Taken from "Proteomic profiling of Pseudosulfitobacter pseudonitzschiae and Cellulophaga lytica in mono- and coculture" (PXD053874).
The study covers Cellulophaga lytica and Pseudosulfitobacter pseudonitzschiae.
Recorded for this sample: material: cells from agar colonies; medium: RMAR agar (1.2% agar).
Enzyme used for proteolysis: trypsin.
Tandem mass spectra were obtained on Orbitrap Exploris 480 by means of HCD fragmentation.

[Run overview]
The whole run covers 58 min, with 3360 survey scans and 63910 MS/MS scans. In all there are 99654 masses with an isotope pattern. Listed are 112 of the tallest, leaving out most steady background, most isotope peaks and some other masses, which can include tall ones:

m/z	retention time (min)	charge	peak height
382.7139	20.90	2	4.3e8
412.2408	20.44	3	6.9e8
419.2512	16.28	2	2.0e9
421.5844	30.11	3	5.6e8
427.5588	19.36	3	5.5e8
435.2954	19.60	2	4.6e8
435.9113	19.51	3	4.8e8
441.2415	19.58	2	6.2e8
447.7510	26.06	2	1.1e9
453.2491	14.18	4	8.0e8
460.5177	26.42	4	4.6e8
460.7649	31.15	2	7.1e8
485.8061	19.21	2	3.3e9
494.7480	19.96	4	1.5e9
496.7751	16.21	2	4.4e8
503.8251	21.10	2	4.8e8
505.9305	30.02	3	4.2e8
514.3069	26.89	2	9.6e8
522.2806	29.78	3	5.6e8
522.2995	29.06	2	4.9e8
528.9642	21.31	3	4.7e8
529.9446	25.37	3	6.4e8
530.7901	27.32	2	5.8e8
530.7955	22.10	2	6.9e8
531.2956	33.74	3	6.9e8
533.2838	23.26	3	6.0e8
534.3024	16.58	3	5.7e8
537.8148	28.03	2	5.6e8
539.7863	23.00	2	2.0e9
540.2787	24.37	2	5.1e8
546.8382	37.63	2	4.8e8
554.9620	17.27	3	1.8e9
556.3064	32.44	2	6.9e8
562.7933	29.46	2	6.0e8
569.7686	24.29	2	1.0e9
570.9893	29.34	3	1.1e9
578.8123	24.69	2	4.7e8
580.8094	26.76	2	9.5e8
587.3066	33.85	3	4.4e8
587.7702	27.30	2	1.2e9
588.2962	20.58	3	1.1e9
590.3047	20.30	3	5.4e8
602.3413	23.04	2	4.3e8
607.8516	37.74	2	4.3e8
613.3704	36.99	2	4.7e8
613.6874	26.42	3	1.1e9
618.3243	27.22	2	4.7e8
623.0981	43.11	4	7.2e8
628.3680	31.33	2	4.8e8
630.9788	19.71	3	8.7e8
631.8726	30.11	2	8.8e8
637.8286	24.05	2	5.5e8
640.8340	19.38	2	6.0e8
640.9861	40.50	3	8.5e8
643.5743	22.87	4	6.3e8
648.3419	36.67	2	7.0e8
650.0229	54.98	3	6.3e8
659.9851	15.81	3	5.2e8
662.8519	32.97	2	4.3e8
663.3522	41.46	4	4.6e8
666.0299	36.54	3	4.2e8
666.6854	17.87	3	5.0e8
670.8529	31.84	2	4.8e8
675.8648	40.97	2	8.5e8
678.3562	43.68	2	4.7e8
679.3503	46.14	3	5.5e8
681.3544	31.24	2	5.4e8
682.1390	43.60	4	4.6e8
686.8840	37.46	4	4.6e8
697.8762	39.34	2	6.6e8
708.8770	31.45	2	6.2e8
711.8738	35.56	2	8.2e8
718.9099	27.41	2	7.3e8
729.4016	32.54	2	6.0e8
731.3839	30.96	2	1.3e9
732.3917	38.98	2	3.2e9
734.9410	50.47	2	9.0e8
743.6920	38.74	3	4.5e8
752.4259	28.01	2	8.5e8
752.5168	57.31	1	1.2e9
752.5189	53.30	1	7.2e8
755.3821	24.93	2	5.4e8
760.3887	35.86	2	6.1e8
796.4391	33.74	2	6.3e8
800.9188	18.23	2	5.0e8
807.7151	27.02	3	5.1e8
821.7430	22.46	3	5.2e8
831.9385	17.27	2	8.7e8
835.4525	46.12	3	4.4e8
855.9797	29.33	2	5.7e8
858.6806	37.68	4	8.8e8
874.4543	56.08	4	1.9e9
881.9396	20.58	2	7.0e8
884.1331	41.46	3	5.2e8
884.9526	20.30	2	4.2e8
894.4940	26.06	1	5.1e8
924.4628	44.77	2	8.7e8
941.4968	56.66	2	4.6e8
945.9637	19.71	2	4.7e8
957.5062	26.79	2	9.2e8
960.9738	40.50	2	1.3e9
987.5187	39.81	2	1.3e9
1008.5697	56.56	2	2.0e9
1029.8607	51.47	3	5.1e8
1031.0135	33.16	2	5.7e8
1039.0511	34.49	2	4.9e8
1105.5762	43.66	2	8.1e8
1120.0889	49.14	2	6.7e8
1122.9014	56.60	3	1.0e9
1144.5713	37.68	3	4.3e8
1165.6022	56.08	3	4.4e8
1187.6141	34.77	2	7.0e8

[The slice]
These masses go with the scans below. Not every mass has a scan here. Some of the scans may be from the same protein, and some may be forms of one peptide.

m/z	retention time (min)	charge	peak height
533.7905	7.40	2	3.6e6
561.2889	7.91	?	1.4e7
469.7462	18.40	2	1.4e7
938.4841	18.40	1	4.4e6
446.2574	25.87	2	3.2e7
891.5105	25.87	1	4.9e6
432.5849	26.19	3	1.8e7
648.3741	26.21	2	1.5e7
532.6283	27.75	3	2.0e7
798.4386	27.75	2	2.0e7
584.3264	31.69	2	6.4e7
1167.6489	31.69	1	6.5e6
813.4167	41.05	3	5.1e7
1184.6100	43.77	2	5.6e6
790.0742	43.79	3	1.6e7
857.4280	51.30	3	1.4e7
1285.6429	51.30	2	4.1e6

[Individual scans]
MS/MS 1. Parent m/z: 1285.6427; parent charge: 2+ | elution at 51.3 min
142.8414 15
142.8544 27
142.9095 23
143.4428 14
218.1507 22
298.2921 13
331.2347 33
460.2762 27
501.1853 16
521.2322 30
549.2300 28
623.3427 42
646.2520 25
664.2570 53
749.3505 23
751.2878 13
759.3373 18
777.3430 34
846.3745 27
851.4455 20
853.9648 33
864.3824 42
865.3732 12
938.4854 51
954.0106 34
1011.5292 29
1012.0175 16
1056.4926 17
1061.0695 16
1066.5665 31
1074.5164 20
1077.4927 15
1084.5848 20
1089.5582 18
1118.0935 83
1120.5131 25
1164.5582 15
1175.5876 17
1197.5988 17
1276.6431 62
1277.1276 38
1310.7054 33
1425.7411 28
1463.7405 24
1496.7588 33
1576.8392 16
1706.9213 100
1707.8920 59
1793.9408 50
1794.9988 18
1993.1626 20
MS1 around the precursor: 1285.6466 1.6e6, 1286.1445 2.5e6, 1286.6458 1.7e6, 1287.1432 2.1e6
Leading candidate: YGDGGVDLSPIADLMKSEVYEIAK
ID confidence: very strong, 99%
Fragment assignments:
218.1507  y2
331.2347  y3
460.2762  y4
549.2300  b6
623.3427  y5
646.2520  b7-18
664.2570  b7
749.3505  a8
759.3373  b8-18
777.3430  b8
846.3745  b9-18
851.4455  y7
853.9648  y15^2
864.3824  b9
938.4854  y8
954.0106  y17^2
1011.5292  y18^2
1056.4926  b11-18
1061.0695  y19^2
1066.5665  y9
1074.5164  b11
1089.5582  y20^2
1118.0935  y21^2
1120.5131  b21^2
1175.5876  y22^2
1197.5988  y10
1276.6431  parent-18^2
1277.1276  parent-17^2
1310.7054  y11
1425.7411  y12
1496.7588  y13
1706.9213  y15
1793.9408  y16

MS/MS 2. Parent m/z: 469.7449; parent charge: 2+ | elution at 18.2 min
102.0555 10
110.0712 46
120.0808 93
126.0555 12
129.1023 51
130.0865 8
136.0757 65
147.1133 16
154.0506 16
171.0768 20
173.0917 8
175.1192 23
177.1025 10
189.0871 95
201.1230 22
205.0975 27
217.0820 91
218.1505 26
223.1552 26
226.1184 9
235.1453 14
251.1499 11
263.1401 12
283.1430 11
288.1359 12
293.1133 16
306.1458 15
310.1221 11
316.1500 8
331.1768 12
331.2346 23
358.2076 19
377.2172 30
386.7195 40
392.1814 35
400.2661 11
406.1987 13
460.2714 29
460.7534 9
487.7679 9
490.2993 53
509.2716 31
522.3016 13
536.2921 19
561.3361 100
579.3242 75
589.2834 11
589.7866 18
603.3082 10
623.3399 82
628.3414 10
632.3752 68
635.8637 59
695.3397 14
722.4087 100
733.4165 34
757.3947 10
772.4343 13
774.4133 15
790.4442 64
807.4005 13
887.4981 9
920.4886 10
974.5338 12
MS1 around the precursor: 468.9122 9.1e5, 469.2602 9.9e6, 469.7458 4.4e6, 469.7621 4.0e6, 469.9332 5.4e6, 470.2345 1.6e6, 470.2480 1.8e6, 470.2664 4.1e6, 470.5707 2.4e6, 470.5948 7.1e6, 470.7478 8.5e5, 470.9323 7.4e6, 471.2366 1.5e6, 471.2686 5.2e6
Relative to scan 1, this peptide measures about 1631.80 Da lighter. The peaks in common include that scan's y2, y3 and y5.
Leading candidate: SEVYEIAK
ID confidence: very strong, 99%
Fragment assignments:
102.0555  Imm-E
129.1023  y1-18
130.0865  y1-17
136.0757  Imm-Y
147.1133  y1
189.0871  a2
201.1230  y2-17
217.0820  b2
218.1505  y2
316.1500  b3
331.2346  y3
392.1814  internal EVY
406.1987  internal YEI
623.3399  y5
722.4087  y6
Probable co-eluting peptide: FGTAAITTR (2+, m/z 469.26): y1 175.1192, b2 205.0975, b3 306.1458, y3 377.2172, y4 490.2993, y5 561.3361, y6 632.3752, y7 733.4165, y8 790.4442

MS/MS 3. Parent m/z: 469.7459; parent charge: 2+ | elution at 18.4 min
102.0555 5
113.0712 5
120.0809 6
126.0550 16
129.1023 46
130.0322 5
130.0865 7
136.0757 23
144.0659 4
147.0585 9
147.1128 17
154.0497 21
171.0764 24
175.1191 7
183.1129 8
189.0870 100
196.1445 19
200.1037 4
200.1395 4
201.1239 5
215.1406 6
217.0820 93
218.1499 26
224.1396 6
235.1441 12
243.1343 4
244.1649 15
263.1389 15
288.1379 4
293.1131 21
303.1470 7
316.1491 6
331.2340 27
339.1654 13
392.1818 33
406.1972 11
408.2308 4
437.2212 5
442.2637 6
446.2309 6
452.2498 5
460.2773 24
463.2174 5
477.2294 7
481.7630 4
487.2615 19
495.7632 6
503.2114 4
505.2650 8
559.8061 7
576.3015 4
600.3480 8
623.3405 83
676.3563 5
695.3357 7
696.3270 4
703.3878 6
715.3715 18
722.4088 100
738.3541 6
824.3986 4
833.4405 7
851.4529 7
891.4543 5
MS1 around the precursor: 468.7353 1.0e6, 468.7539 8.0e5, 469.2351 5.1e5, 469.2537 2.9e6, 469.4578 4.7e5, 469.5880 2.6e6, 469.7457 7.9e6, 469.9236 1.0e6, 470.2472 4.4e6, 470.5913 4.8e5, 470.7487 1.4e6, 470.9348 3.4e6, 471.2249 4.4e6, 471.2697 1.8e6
The same precursor as scan 2 and at about the same time. Shared peaks include scan 2's b2, b3, y1, y2, y3, y5 and y6.
Leading candidate: SEVYEIAK
ID confidence: very strong, 99%
Fragment assignments:
102.0555  Imm-E
129.1023  y1-18
130.0865  y1-17
136.0757  Imm-Y
147.1128  y1
189.0870  a2
200.1395  y2-18
201.1239  y2-17
215.1406  internal EI-28
217.0820  b2
218.1499  y2
235.1441  internal VY-28
243.1343  internal EI
263.1389  internal VY
293.1131  internal YE
316.1491  b3
331.2340  y3
392.1818  internal EVY
406.1972  internal YEI
442.2637  y4-18
460.2773  y4
505.2650  internal VYEI
623.3405  y5
722.4088  y6
833.4405  y7-18
851.4529  y7

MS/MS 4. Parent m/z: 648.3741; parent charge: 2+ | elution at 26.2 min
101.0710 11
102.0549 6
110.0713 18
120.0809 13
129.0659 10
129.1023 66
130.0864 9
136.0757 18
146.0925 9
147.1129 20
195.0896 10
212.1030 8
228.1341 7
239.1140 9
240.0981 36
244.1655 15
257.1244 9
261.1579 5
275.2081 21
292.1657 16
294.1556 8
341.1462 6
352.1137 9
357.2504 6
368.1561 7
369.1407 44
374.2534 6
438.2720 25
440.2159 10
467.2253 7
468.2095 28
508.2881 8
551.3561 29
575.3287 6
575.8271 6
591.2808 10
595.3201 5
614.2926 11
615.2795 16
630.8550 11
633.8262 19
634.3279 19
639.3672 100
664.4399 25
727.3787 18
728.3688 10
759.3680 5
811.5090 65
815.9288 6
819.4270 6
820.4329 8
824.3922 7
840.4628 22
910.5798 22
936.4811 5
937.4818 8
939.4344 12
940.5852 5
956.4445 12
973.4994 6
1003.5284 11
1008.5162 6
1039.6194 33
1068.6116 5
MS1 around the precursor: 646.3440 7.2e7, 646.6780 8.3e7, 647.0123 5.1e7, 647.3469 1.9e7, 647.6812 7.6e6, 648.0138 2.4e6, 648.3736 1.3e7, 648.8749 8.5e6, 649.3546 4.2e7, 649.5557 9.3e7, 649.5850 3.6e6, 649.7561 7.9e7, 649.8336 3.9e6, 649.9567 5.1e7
Leading candidate: QQEVFILYKK
ID confidence: very strong, 99%
Fragment assignments:
101.0710  a1
102.0549  Imm-E
120.0809  Imm-F
129.1023  y1-18
130.0864  y1-17
136.0757  Imm-Y
147.1129  y1
239.1140  b2-18
240.0981  b2-17
257.1244  b2
261.1579  internal FI
275.2081  y2
292.1657  internal YK
368.1561  b3-18
369.1407  b3-17
438.2720  y3
467.2253  b4-18
468.2095  b4-17
551.3561  y4
575.8271  y9-17^2
614.2926  b5-18
615.2795  b5-17
639.3672  parent-18^2
664.4399  y5
727.3787  b6-18
728.3688  b6-17
811.5090  y6
840.4628  b7-18
910.5798  y7
1003.5284  b8-18
1039.6194  y8

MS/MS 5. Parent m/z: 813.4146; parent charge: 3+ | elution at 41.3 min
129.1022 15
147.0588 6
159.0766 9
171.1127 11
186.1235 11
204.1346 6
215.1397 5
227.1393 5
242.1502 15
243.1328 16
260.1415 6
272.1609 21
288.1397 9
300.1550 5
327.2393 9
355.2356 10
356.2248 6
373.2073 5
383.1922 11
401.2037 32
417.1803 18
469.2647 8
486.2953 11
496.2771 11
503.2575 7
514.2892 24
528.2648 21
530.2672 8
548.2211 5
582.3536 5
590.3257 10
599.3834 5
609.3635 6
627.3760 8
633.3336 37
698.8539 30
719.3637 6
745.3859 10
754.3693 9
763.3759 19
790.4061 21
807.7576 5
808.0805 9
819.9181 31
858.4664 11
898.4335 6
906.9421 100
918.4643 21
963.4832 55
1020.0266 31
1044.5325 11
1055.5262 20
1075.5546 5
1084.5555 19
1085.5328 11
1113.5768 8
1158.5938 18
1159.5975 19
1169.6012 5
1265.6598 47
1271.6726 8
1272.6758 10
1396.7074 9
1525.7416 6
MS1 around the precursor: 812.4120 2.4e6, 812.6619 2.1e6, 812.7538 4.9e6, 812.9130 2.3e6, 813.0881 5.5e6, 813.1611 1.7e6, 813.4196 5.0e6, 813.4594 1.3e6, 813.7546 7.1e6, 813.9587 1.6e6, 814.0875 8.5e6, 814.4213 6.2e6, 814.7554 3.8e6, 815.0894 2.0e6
Leading candidate: no peptide assigned

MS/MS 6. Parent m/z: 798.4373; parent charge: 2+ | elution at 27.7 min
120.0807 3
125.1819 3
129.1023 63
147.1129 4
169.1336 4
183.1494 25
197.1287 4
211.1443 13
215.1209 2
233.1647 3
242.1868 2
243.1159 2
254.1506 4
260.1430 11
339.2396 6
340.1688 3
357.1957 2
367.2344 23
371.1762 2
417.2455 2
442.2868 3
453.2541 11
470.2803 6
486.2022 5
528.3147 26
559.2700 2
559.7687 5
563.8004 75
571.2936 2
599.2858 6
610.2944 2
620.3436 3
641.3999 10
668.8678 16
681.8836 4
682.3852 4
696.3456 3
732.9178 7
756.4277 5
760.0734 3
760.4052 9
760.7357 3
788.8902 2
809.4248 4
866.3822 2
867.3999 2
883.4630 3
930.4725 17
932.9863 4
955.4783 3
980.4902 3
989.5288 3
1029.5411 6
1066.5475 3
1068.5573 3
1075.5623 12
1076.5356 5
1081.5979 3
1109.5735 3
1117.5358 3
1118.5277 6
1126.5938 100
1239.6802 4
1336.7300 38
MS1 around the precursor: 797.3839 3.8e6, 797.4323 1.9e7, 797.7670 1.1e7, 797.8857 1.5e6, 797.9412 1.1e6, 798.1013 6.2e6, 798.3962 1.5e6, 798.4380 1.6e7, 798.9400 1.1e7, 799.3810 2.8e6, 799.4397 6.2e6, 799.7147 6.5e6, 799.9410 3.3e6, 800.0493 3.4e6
Leading candidate: MKPIPVC[+71.0371]DIPNGLK
ID confidence: strong, 90%
Fragment assignments:
129.1023  y1-18
147.1129  y1
169.1336  internal PV-28
183.1494  internal PI-28
197.1287  internal PV
211.1443  internal PI
242.1868  y2-18
243.1159  b2-17
260.1430  b2
339.2396  internal KPI
340.1688  b3-17
357.1957  b3
371.1762  internal PVC[+71.0371]
442.2868  a4
453.2541  b4-17
470.2803  b4
486.2022  internal PVC[+71.0371]D
528.3147  y5
563.8004  y10^2
599.2858  internal PVC[+71.0371]DI
620.3436  y11^2
641.3999  y6
668.8678  y12^2
732.9178  y13^2
756.4277  y7
930.4725  y8
955.4783  b8
1029.5411  y9
1068.5573  b9
1109.5735  y10-17
1126.5938  y10
1239.6802  y11
1336.7300  y12

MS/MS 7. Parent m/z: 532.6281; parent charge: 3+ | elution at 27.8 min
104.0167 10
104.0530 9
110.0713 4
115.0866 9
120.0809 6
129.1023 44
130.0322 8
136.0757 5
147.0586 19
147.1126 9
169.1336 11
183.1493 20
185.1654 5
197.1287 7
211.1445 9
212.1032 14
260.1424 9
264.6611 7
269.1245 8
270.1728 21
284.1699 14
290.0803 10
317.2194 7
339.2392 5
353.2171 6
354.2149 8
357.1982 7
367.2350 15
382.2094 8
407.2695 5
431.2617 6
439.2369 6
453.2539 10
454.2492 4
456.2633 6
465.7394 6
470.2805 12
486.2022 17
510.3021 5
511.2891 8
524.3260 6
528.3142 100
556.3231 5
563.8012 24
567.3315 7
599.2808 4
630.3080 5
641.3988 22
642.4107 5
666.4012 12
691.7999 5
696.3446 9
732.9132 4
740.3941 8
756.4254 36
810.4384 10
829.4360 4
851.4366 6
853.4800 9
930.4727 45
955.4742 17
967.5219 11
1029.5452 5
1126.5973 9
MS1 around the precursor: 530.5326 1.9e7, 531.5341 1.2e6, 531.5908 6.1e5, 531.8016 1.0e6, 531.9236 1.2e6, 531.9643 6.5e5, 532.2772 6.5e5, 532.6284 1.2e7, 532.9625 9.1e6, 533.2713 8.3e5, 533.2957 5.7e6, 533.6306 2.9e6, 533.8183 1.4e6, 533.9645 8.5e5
Same neutral mass as scan 6, in a different charge state and at about the same time. Recurring here: that scan's y5, y6, y7, y8, y9, y10, y10^2 and y13^2.
Leading candidate: MKPIPVC[+71.0371]DIPNGLK
ID confidence: strong, 90%
Fragment assignments:
104.0530  Imm-M
129.1023  y1-18
147.1126  y1
169.1336  internal PV-28
183.1493  internal PI-28
197.1287  internal PV
211.1445  internal PI
212.1032  internal PN
260.1424  b2
264.6611  y5^2
269.1245  internal PNG
284.1699  b5^2
290.0803  internal C[+71.0371]D
317.2194  y3
339.2392  internal KPI
357.1982  b3
382.2094  internal IPNG
431.2617  y4
453.2539  b4-17
465.7394  y8^2
470.2805  b4
486.2022  internal PVC[+71.0371]D
511.2891  y5-17
528.3142  y5
563.8012  y10^2
567.3315  b5
641.3988  y6
666.4012  b6
732.9132  y13^2
756.4254  y7
930.4727  y8
955.4742  b8
1029.5452  y9
1126.5973  y10

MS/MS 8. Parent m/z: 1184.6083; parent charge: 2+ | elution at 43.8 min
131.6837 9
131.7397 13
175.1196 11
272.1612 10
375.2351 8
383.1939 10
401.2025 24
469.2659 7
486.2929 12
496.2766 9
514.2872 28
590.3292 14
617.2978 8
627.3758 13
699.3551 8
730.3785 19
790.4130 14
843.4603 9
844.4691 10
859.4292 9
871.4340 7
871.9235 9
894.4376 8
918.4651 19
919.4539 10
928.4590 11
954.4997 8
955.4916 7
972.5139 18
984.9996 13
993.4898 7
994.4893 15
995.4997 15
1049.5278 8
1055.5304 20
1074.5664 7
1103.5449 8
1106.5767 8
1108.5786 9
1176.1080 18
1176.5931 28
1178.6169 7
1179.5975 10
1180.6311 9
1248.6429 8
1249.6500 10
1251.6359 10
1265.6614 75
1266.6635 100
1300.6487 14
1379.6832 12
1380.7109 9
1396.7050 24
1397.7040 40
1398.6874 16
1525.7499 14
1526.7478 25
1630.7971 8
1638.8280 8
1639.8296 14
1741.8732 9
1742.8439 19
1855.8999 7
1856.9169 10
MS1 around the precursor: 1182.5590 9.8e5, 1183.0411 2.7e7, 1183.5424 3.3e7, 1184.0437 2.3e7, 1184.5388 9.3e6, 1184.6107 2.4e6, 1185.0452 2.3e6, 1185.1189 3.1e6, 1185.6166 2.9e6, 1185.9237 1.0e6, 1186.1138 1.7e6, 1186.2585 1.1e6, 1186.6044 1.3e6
Leading candidate: TGLELLCLEMPIHQAESQVTR
ID confidence: strong, 90%
Fragment assignments:
175.1196  y1
272.1612  b3
375.2351  y3
383.1939  b4-18
401.2025  b4
486.2929  a5
496.2766  b5-18
514.2872  b5
590.3292  y5
627.3758  b6
730.3785  b7
790.4130  y7
843.4603  b8
871.4340  y15^2
918.4651  y8
919.4539  y16-17^2
954.4997  b9-18
972.5139  b9
1055.5304  y9
1103.5449  b10
1176.1080  parent-17^2
1248.6429  y11-17
1249.6500  y11-17 isotope
1265.6614  y11
1266.6635  y11 isotope
1379.6832  y12-17
1396.7050  y12
1397.7040  y12 isotope
1525.7499  y13
1526.7478  y13 isotope
1638.8280  y14
1639.8296  y14 isotope

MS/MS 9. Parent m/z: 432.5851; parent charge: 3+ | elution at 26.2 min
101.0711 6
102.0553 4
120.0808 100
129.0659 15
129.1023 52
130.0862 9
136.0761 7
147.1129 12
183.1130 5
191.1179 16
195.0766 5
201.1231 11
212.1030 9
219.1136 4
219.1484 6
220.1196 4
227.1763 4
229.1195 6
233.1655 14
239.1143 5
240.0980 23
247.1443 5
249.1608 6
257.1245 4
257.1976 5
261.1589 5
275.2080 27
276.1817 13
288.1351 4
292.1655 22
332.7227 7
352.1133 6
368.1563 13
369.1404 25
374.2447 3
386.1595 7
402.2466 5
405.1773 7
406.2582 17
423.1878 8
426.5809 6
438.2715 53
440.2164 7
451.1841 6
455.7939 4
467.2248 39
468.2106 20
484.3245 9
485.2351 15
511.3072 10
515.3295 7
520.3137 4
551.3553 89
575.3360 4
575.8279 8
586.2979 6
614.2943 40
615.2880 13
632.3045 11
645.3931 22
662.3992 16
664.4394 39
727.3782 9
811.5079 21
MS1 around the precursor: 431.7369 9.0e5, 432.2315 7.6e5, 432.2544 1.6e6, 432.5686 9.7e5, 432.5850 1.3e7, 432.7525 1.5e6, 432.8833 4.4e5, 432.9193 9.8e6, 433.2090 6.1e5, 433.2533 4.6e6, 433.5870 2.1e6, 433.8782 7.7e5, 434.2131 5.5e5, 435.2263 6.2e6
Same neutral mass as scan 4, in a different charge state and at about the same time. The peaks in common include scan 4's b2, y1, y2, y3, y4, y5 and y6.
Leading candidate: QQEVFILYKK
ID confidence: very strong, 99%
Fragment assignments:
101.0711  a1
102.0553  Imm-E
120.0808  Imm-F
129.1023  y1-18
130.0862  y1-17
136.0761  Imm-Y
147.1129  y1
201.1231  internal EV-28
219.1484  internal VF-28
227.1763  internal IL
229.1195  internal EV
233.1655  internal FI-28
239.1143  b2-18
240.0980  b2-17
247.1443  internal VF
257.1245  b2
257.1976  y2-18
261.1589  internal FI
275.2080  y2
276.1817  y4^2
292.1655  internal YK
332.7227  y5^2
368.1563  b3-18
369.1404  b3-17
374.2447  internal FIL
406.2582  y6^2
426.5809  parent-18^3
438.2715  y3
455.7939  y7^2
467.2248  b4-18
468.2106  b4-17
485.2351  b4
511.3072  y8-18^2
520.3137  y8^2
551.3553  y4
575.3360  y9-18^2
575.8279  y9-17^2
614.2943  b5-18
632.3045  b5
664.4394  y5
727.3782  b6-18
811.5079  y6

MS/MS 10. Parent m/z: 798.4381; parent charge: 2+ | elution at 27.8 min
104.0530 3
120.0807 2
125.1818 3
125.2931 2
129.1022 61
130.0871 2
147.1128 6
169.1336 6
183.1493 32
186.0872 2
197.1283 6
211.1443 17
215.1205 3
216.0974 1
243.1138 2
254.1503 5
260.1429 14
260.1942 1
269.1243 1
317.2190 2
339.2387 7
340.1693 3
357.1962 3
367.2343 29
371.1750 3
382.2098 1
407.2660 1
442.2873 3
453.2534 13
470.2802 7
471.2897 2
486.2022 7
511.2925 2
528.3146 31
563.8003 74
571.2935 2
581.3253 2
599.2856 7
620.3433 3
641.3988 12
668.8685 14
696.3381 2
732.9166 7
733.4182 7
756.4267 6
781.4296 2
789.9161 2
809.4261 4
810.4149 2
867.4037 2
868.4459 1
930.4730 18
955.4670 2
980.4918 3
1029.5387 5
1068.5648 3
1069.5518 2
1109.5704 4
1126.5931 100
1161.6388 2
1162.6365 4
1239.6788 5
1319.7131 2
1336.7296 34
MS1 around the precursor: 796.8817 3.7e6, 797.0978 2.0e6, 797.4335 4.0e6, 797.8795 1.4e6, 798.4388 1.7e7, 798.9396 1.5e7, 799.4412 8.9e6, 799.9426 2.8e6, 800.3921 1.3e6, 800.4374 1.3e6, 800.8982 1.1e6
Same neutral mass as scan 7, in a different charge state and at about the same time. Shared peaks include that scan's y5, y6, y7, y8, y9, y10, y10^2 and y13^2.
Leading candidate: MKPIPVC[+71.0371]DIPNGLK
ID confidence: strong, 90%
Fragment assignments:
104.0530  Imm-M
129.1022  y1-18
130.0871  y1-17
147.1128  y1
169.1336  internal PV-28
183.1493  internal PI-28
197.1283  internal PV
211.1443  internal PI
243.1138  b2-17
260.1429  b2
260.1942  y2
269.1243  internal PNG
317.2190  y3
339.2387  internal KPI
340.1693  b3-17
357.1962  b3
371.1750  internal PVC[+71.0371]
382.2098  internal IPNG
407.2660  internal PIPV
442.2873  a4
453.2534  b4-17
470.2802  b4
486.2022  internal PVC[+71.0371]D
511.2925  y5-17
528.3146  y5
563.8003  y10^2
599.2856  internal PVC[+71.0371]DI
620.3433  y11^2
641.3988  y6
668.8685  y12^2
696.3381  internal PIPVC[+71.0371]D
732.9166  y13^2
733.4182  y13^2 isotope
756.4267  y7
789.9161  parent-17^2
930.4730  y8
955.4670  b8
1029.5387  y9
1068.5648  b9
1109.5704  y10-17
1126.5931  y10
1239.6788  y11
1319.7131  y12-17
1336.7296  y12

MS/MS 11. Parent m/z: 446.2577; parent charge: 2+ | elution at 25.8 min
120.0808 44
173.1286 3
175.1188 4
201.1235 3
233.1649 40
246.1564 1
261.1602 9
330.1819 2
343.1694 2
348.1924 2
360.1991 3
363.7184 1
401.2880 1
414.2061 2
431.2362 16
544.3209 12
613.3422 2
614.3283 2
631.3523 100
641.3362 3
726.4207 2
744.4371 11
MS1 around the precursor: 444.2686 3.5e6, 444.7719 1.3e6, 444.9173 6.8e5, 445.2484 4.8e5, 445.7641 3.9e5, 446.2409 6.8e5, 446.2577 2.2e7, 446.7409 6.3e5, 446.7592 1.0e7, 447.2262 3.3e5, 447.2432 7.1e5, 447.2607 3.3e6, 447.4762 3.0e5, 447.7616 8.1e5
Leading candidate: FLSLANAR
ID confidence: very strong, 99%
Fragment assignments:
120.0808  Imm-F
173.1286  internal LS-28
175.1188  y1
201.1235  internal LS
233.1649  a2
246.1564  y2
261.1602  b2
330.1819  b3-18
343.1694  y3-17
348.1924  b3
360.1991  y3
363.7184  y7-18^2
414.2061  y4-17
431.2362  y4
544.3209  y5
613.3422  y6-18
614.3283  y6-17
631.3523  y6
726.4207  y7-18
744.4371  y7

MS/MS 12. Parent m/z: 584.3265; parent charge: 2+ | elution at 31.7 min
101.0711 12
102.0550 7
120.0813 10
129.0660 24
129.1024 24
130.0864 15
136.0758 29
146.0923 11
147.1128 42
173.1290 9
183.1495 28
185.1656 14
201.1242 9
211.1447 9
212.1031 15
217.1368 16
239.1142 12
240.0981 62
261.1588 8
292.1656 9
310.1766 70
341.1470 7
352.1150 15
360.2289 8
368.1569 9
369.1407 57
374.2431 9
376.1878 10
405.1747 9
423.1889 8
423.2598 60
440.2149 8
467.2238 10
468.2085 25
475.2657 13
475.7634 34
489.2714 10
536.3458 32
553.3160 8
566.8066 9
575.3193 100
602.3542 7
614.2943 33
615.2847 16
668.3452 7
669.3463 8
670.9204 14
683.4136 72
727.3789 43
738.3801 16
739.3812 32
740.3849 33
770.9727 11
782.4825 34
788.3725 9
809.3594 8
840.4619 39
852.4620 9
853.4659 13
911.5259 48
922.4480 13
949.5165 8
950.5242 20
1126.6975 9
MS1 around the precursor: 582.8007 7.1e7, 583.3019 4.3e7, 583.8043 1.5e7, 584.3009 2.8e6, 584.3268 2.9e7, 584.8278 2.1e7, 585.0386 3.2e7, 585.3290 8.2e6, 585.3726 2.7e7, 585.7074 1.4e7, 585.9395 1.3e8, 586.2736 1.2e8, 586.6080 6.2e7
Against scan 9, this peptide measures about 128.10 Da lighter. The peaks in common include that scan's y1. Moved by the same mass: that scan's y3 to 310.1766 (y2 here), y4 to 423.2598 (y3 here), y5 to 536.3458 (y4 here), y6 to 683.4136 (y5 here).
Leading candidate: QQEVFILYK
ID confidence: very strong, 99%
Fragment assignments:
101.0711  a1
102.0550  Imm-E
120.0813  Imm-F
129.1024  y1-18
130.0864  y1-17
136.0758  Imm-Y
147.1128  y1
239.1142  b2-18
240.0981  b2-17
261.1588  internal FI
292.1656  y2-18
310.1766  y2
360.2289  internal VFI
368.1569  b3-18
369.1407  b3-17
374.2431  internal FIL
376.1878  internal EVF
423.2598  y3
467.2238  b4-18
468.2085  b4-17
489.2714  internal EVFI
536.3458  y4
575.3193  parent-18^2
614.2943  b5-18
615.2847  b5-17
683.4136  y5
727.3789  b6-18
782.4825  y6
840.4619  b7-18
911.5259  y7

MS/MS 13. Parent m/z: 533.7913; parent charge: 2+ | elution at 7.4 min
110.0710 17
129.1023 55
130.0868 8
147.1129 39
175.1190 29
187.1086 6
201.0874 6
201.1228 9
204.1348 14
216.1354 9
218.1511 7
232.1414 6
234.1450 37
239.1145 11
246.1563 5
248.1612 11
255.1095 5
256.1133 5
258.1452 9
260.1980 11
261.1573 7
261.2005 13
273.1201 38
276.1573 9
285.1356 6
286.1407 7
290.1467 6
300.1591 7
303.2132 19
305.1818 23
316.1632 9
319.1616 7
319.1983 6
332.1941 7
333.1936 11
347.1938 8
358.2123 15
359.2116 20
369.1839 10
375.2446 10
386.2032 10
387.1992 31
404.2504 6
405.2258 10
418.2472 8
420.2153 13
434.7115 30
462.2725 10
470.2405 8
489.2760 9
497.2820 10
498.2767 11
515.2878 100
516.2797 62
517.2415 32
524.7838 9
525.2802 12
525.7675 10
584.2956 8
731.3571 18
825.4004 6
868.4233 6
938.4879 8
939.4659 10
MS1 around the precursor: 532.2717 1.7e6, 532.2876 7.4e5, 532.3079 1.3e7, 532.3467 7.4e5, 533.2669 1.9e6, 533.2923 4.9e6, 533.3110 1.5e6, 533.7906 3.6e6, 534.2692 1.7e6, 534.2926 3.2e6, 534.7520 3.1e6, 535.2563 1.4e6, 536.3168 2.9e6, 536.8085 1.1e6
Leading candidate: KLNNANQHK
ID confidence: weak, 45%
Competing matches: KVYDLTEAK, very weak, 20%
Another sequence also explains some of the peaks.
Fragment assignments for the leading candidate:
110.0710  Imm-H
129.1023  y1-18
130.0868  y1-17
147.1129  y1
524.7838  parent-18^2
525.2802  parent-17^2
825.4004  y7
938.4879  y8

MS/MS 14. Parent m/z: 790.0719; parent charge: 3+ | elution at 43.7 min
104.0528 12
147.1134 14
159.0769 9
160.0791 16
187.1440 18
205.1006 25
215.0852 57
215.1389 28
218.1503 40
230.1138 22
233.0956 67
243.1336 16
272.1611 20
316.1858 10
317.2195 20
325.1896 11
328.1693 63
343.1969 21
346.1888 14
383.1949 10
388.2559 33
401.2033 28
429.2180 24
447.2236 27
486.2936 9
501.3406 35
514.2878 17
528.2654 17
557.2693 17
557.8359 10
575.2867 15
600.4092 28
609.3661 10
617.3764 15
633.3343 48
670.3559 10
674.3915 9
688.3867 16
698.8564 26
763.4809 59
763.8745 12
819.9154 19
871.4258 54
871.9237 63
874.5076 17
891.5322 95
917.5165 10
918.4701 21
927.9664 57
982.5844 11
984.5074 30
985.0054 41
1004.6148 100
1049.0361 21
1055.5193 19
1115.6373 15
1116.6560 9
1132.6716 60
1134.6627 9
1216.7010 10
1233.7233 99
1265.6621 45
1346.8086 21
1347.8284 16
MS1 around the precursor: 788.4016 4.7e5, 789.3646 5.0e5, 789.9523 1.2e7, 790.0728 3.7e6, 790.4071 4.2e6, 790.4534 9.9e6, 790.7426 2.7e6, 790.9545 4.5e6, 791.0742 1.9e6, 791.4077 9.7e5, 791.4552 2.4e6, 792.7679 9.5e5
The same neutral mass as scan 8, in a different charge state and at about the same time. The peaks in common include scan 8's b3, b4, b5, y8, y9, y11 and y15^2.
Leading candidate: TGLELLCLEMPIHQAESQVTR
ID confidence: strong, 90%
Fragment assignments:
104.0528  Imm-M
159.0769  b2
272.1611  b3
383.1949  b4-18
401.2033  b4
486.2936  a5
514.2878  b5
528.2654  y9^2
609.3661  b6-18
633.3343  y11^2
698.8564  y12^2
819.9154  y14^2
871.4258  y15^2
871.9237  y15^2 isotope
918.4701  y8
927.9664  y16^2
984.5074  y17^2
985.0054  y17^2 isotope
1049.0361  y18^2
1055.5193  y9
1265.6621  y11

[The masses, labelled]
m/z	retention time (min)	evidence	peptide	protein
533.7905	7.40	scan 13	KLNNANQHK (only a guess)	NH(3)-dependent NAD(+) synthetase (F0RDR6), if the peptide is right
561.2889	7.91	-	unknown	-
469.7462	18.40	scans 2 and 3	SEVYEIAK	NH(3)-dependent NAD(+) synthetase (F0RDR6)
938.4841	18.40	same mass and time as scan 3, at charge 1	SEVYEIAK	NH(3)-dependent NAD(+) synthetase (F0RDR6)
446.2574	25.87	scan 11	FLSLANAR	NH(3)-dependent NAD(+) synthetase (F0RDR6)
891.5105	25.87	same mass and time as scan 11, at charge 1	FLSLANAR	NH(3)-dependent NAD(+) synthetase (F0RDR6)
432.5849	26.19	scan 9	QQEVFILYKK	NH(3)-dependent NAD(+) synthetase (F0RDR6)
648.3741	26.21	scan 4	QQEVFILYKK	NH(3)-dependent NAD(+) synthetase (F0RDR6)
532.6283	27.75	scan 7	MKPIPVC[+71.0371]DIPNGLK	NH(3)-dependent NAD(+) synthetase (F0RDR6)
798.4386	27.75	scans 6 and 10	MKPIPVC[+71.0371]DIPNGLK	NH(3)-dependent NAD(+) synthetase (F0RDR6)
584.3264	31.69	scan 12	QQEVFILYK	NH(3)-dependent NAD(+) synthetase (F0RDR6)
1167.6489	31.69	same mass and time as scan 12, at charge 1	QQEVFILYK	NH(3)-dependent NAD(+) synthetase (F0RDR6)
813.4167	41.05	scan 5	unknown	-
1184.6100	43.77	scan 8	TGLELLCLEMPIHQAESQVTR	NH(3)-dependent NAD(+) synthetase (F0RDR6)
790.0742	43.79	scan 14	TGLELLCLEMPIHQAESQVTR	NH(3)-dependent NAD(+) synthetase (F0RDR6)
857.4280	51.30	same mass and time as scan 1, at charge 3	YGDGGVDLSPIADLMKSEVYEIAK	NH(3)-dependent NAD(+) synthetase (F0RDR6)
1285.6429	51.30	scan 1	YGDGGVDLSPIADLMKSEVYEIAK	NH(3)-dependent NAD(+) synthetase (F0RDR6)

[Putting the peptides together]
- Scans 1, 2, 3, 4, 6, 7, 8, 9, 10, 11, 12 and 14: 7 peptides of NH(3)-dependent NAD(+) synthetase (Celly_2005, F0RDR6). These scans cover residues 46-66, 109-116, 153-176, 231-240 and 249-262 of its 262 residues. Scan 13 may belong here too.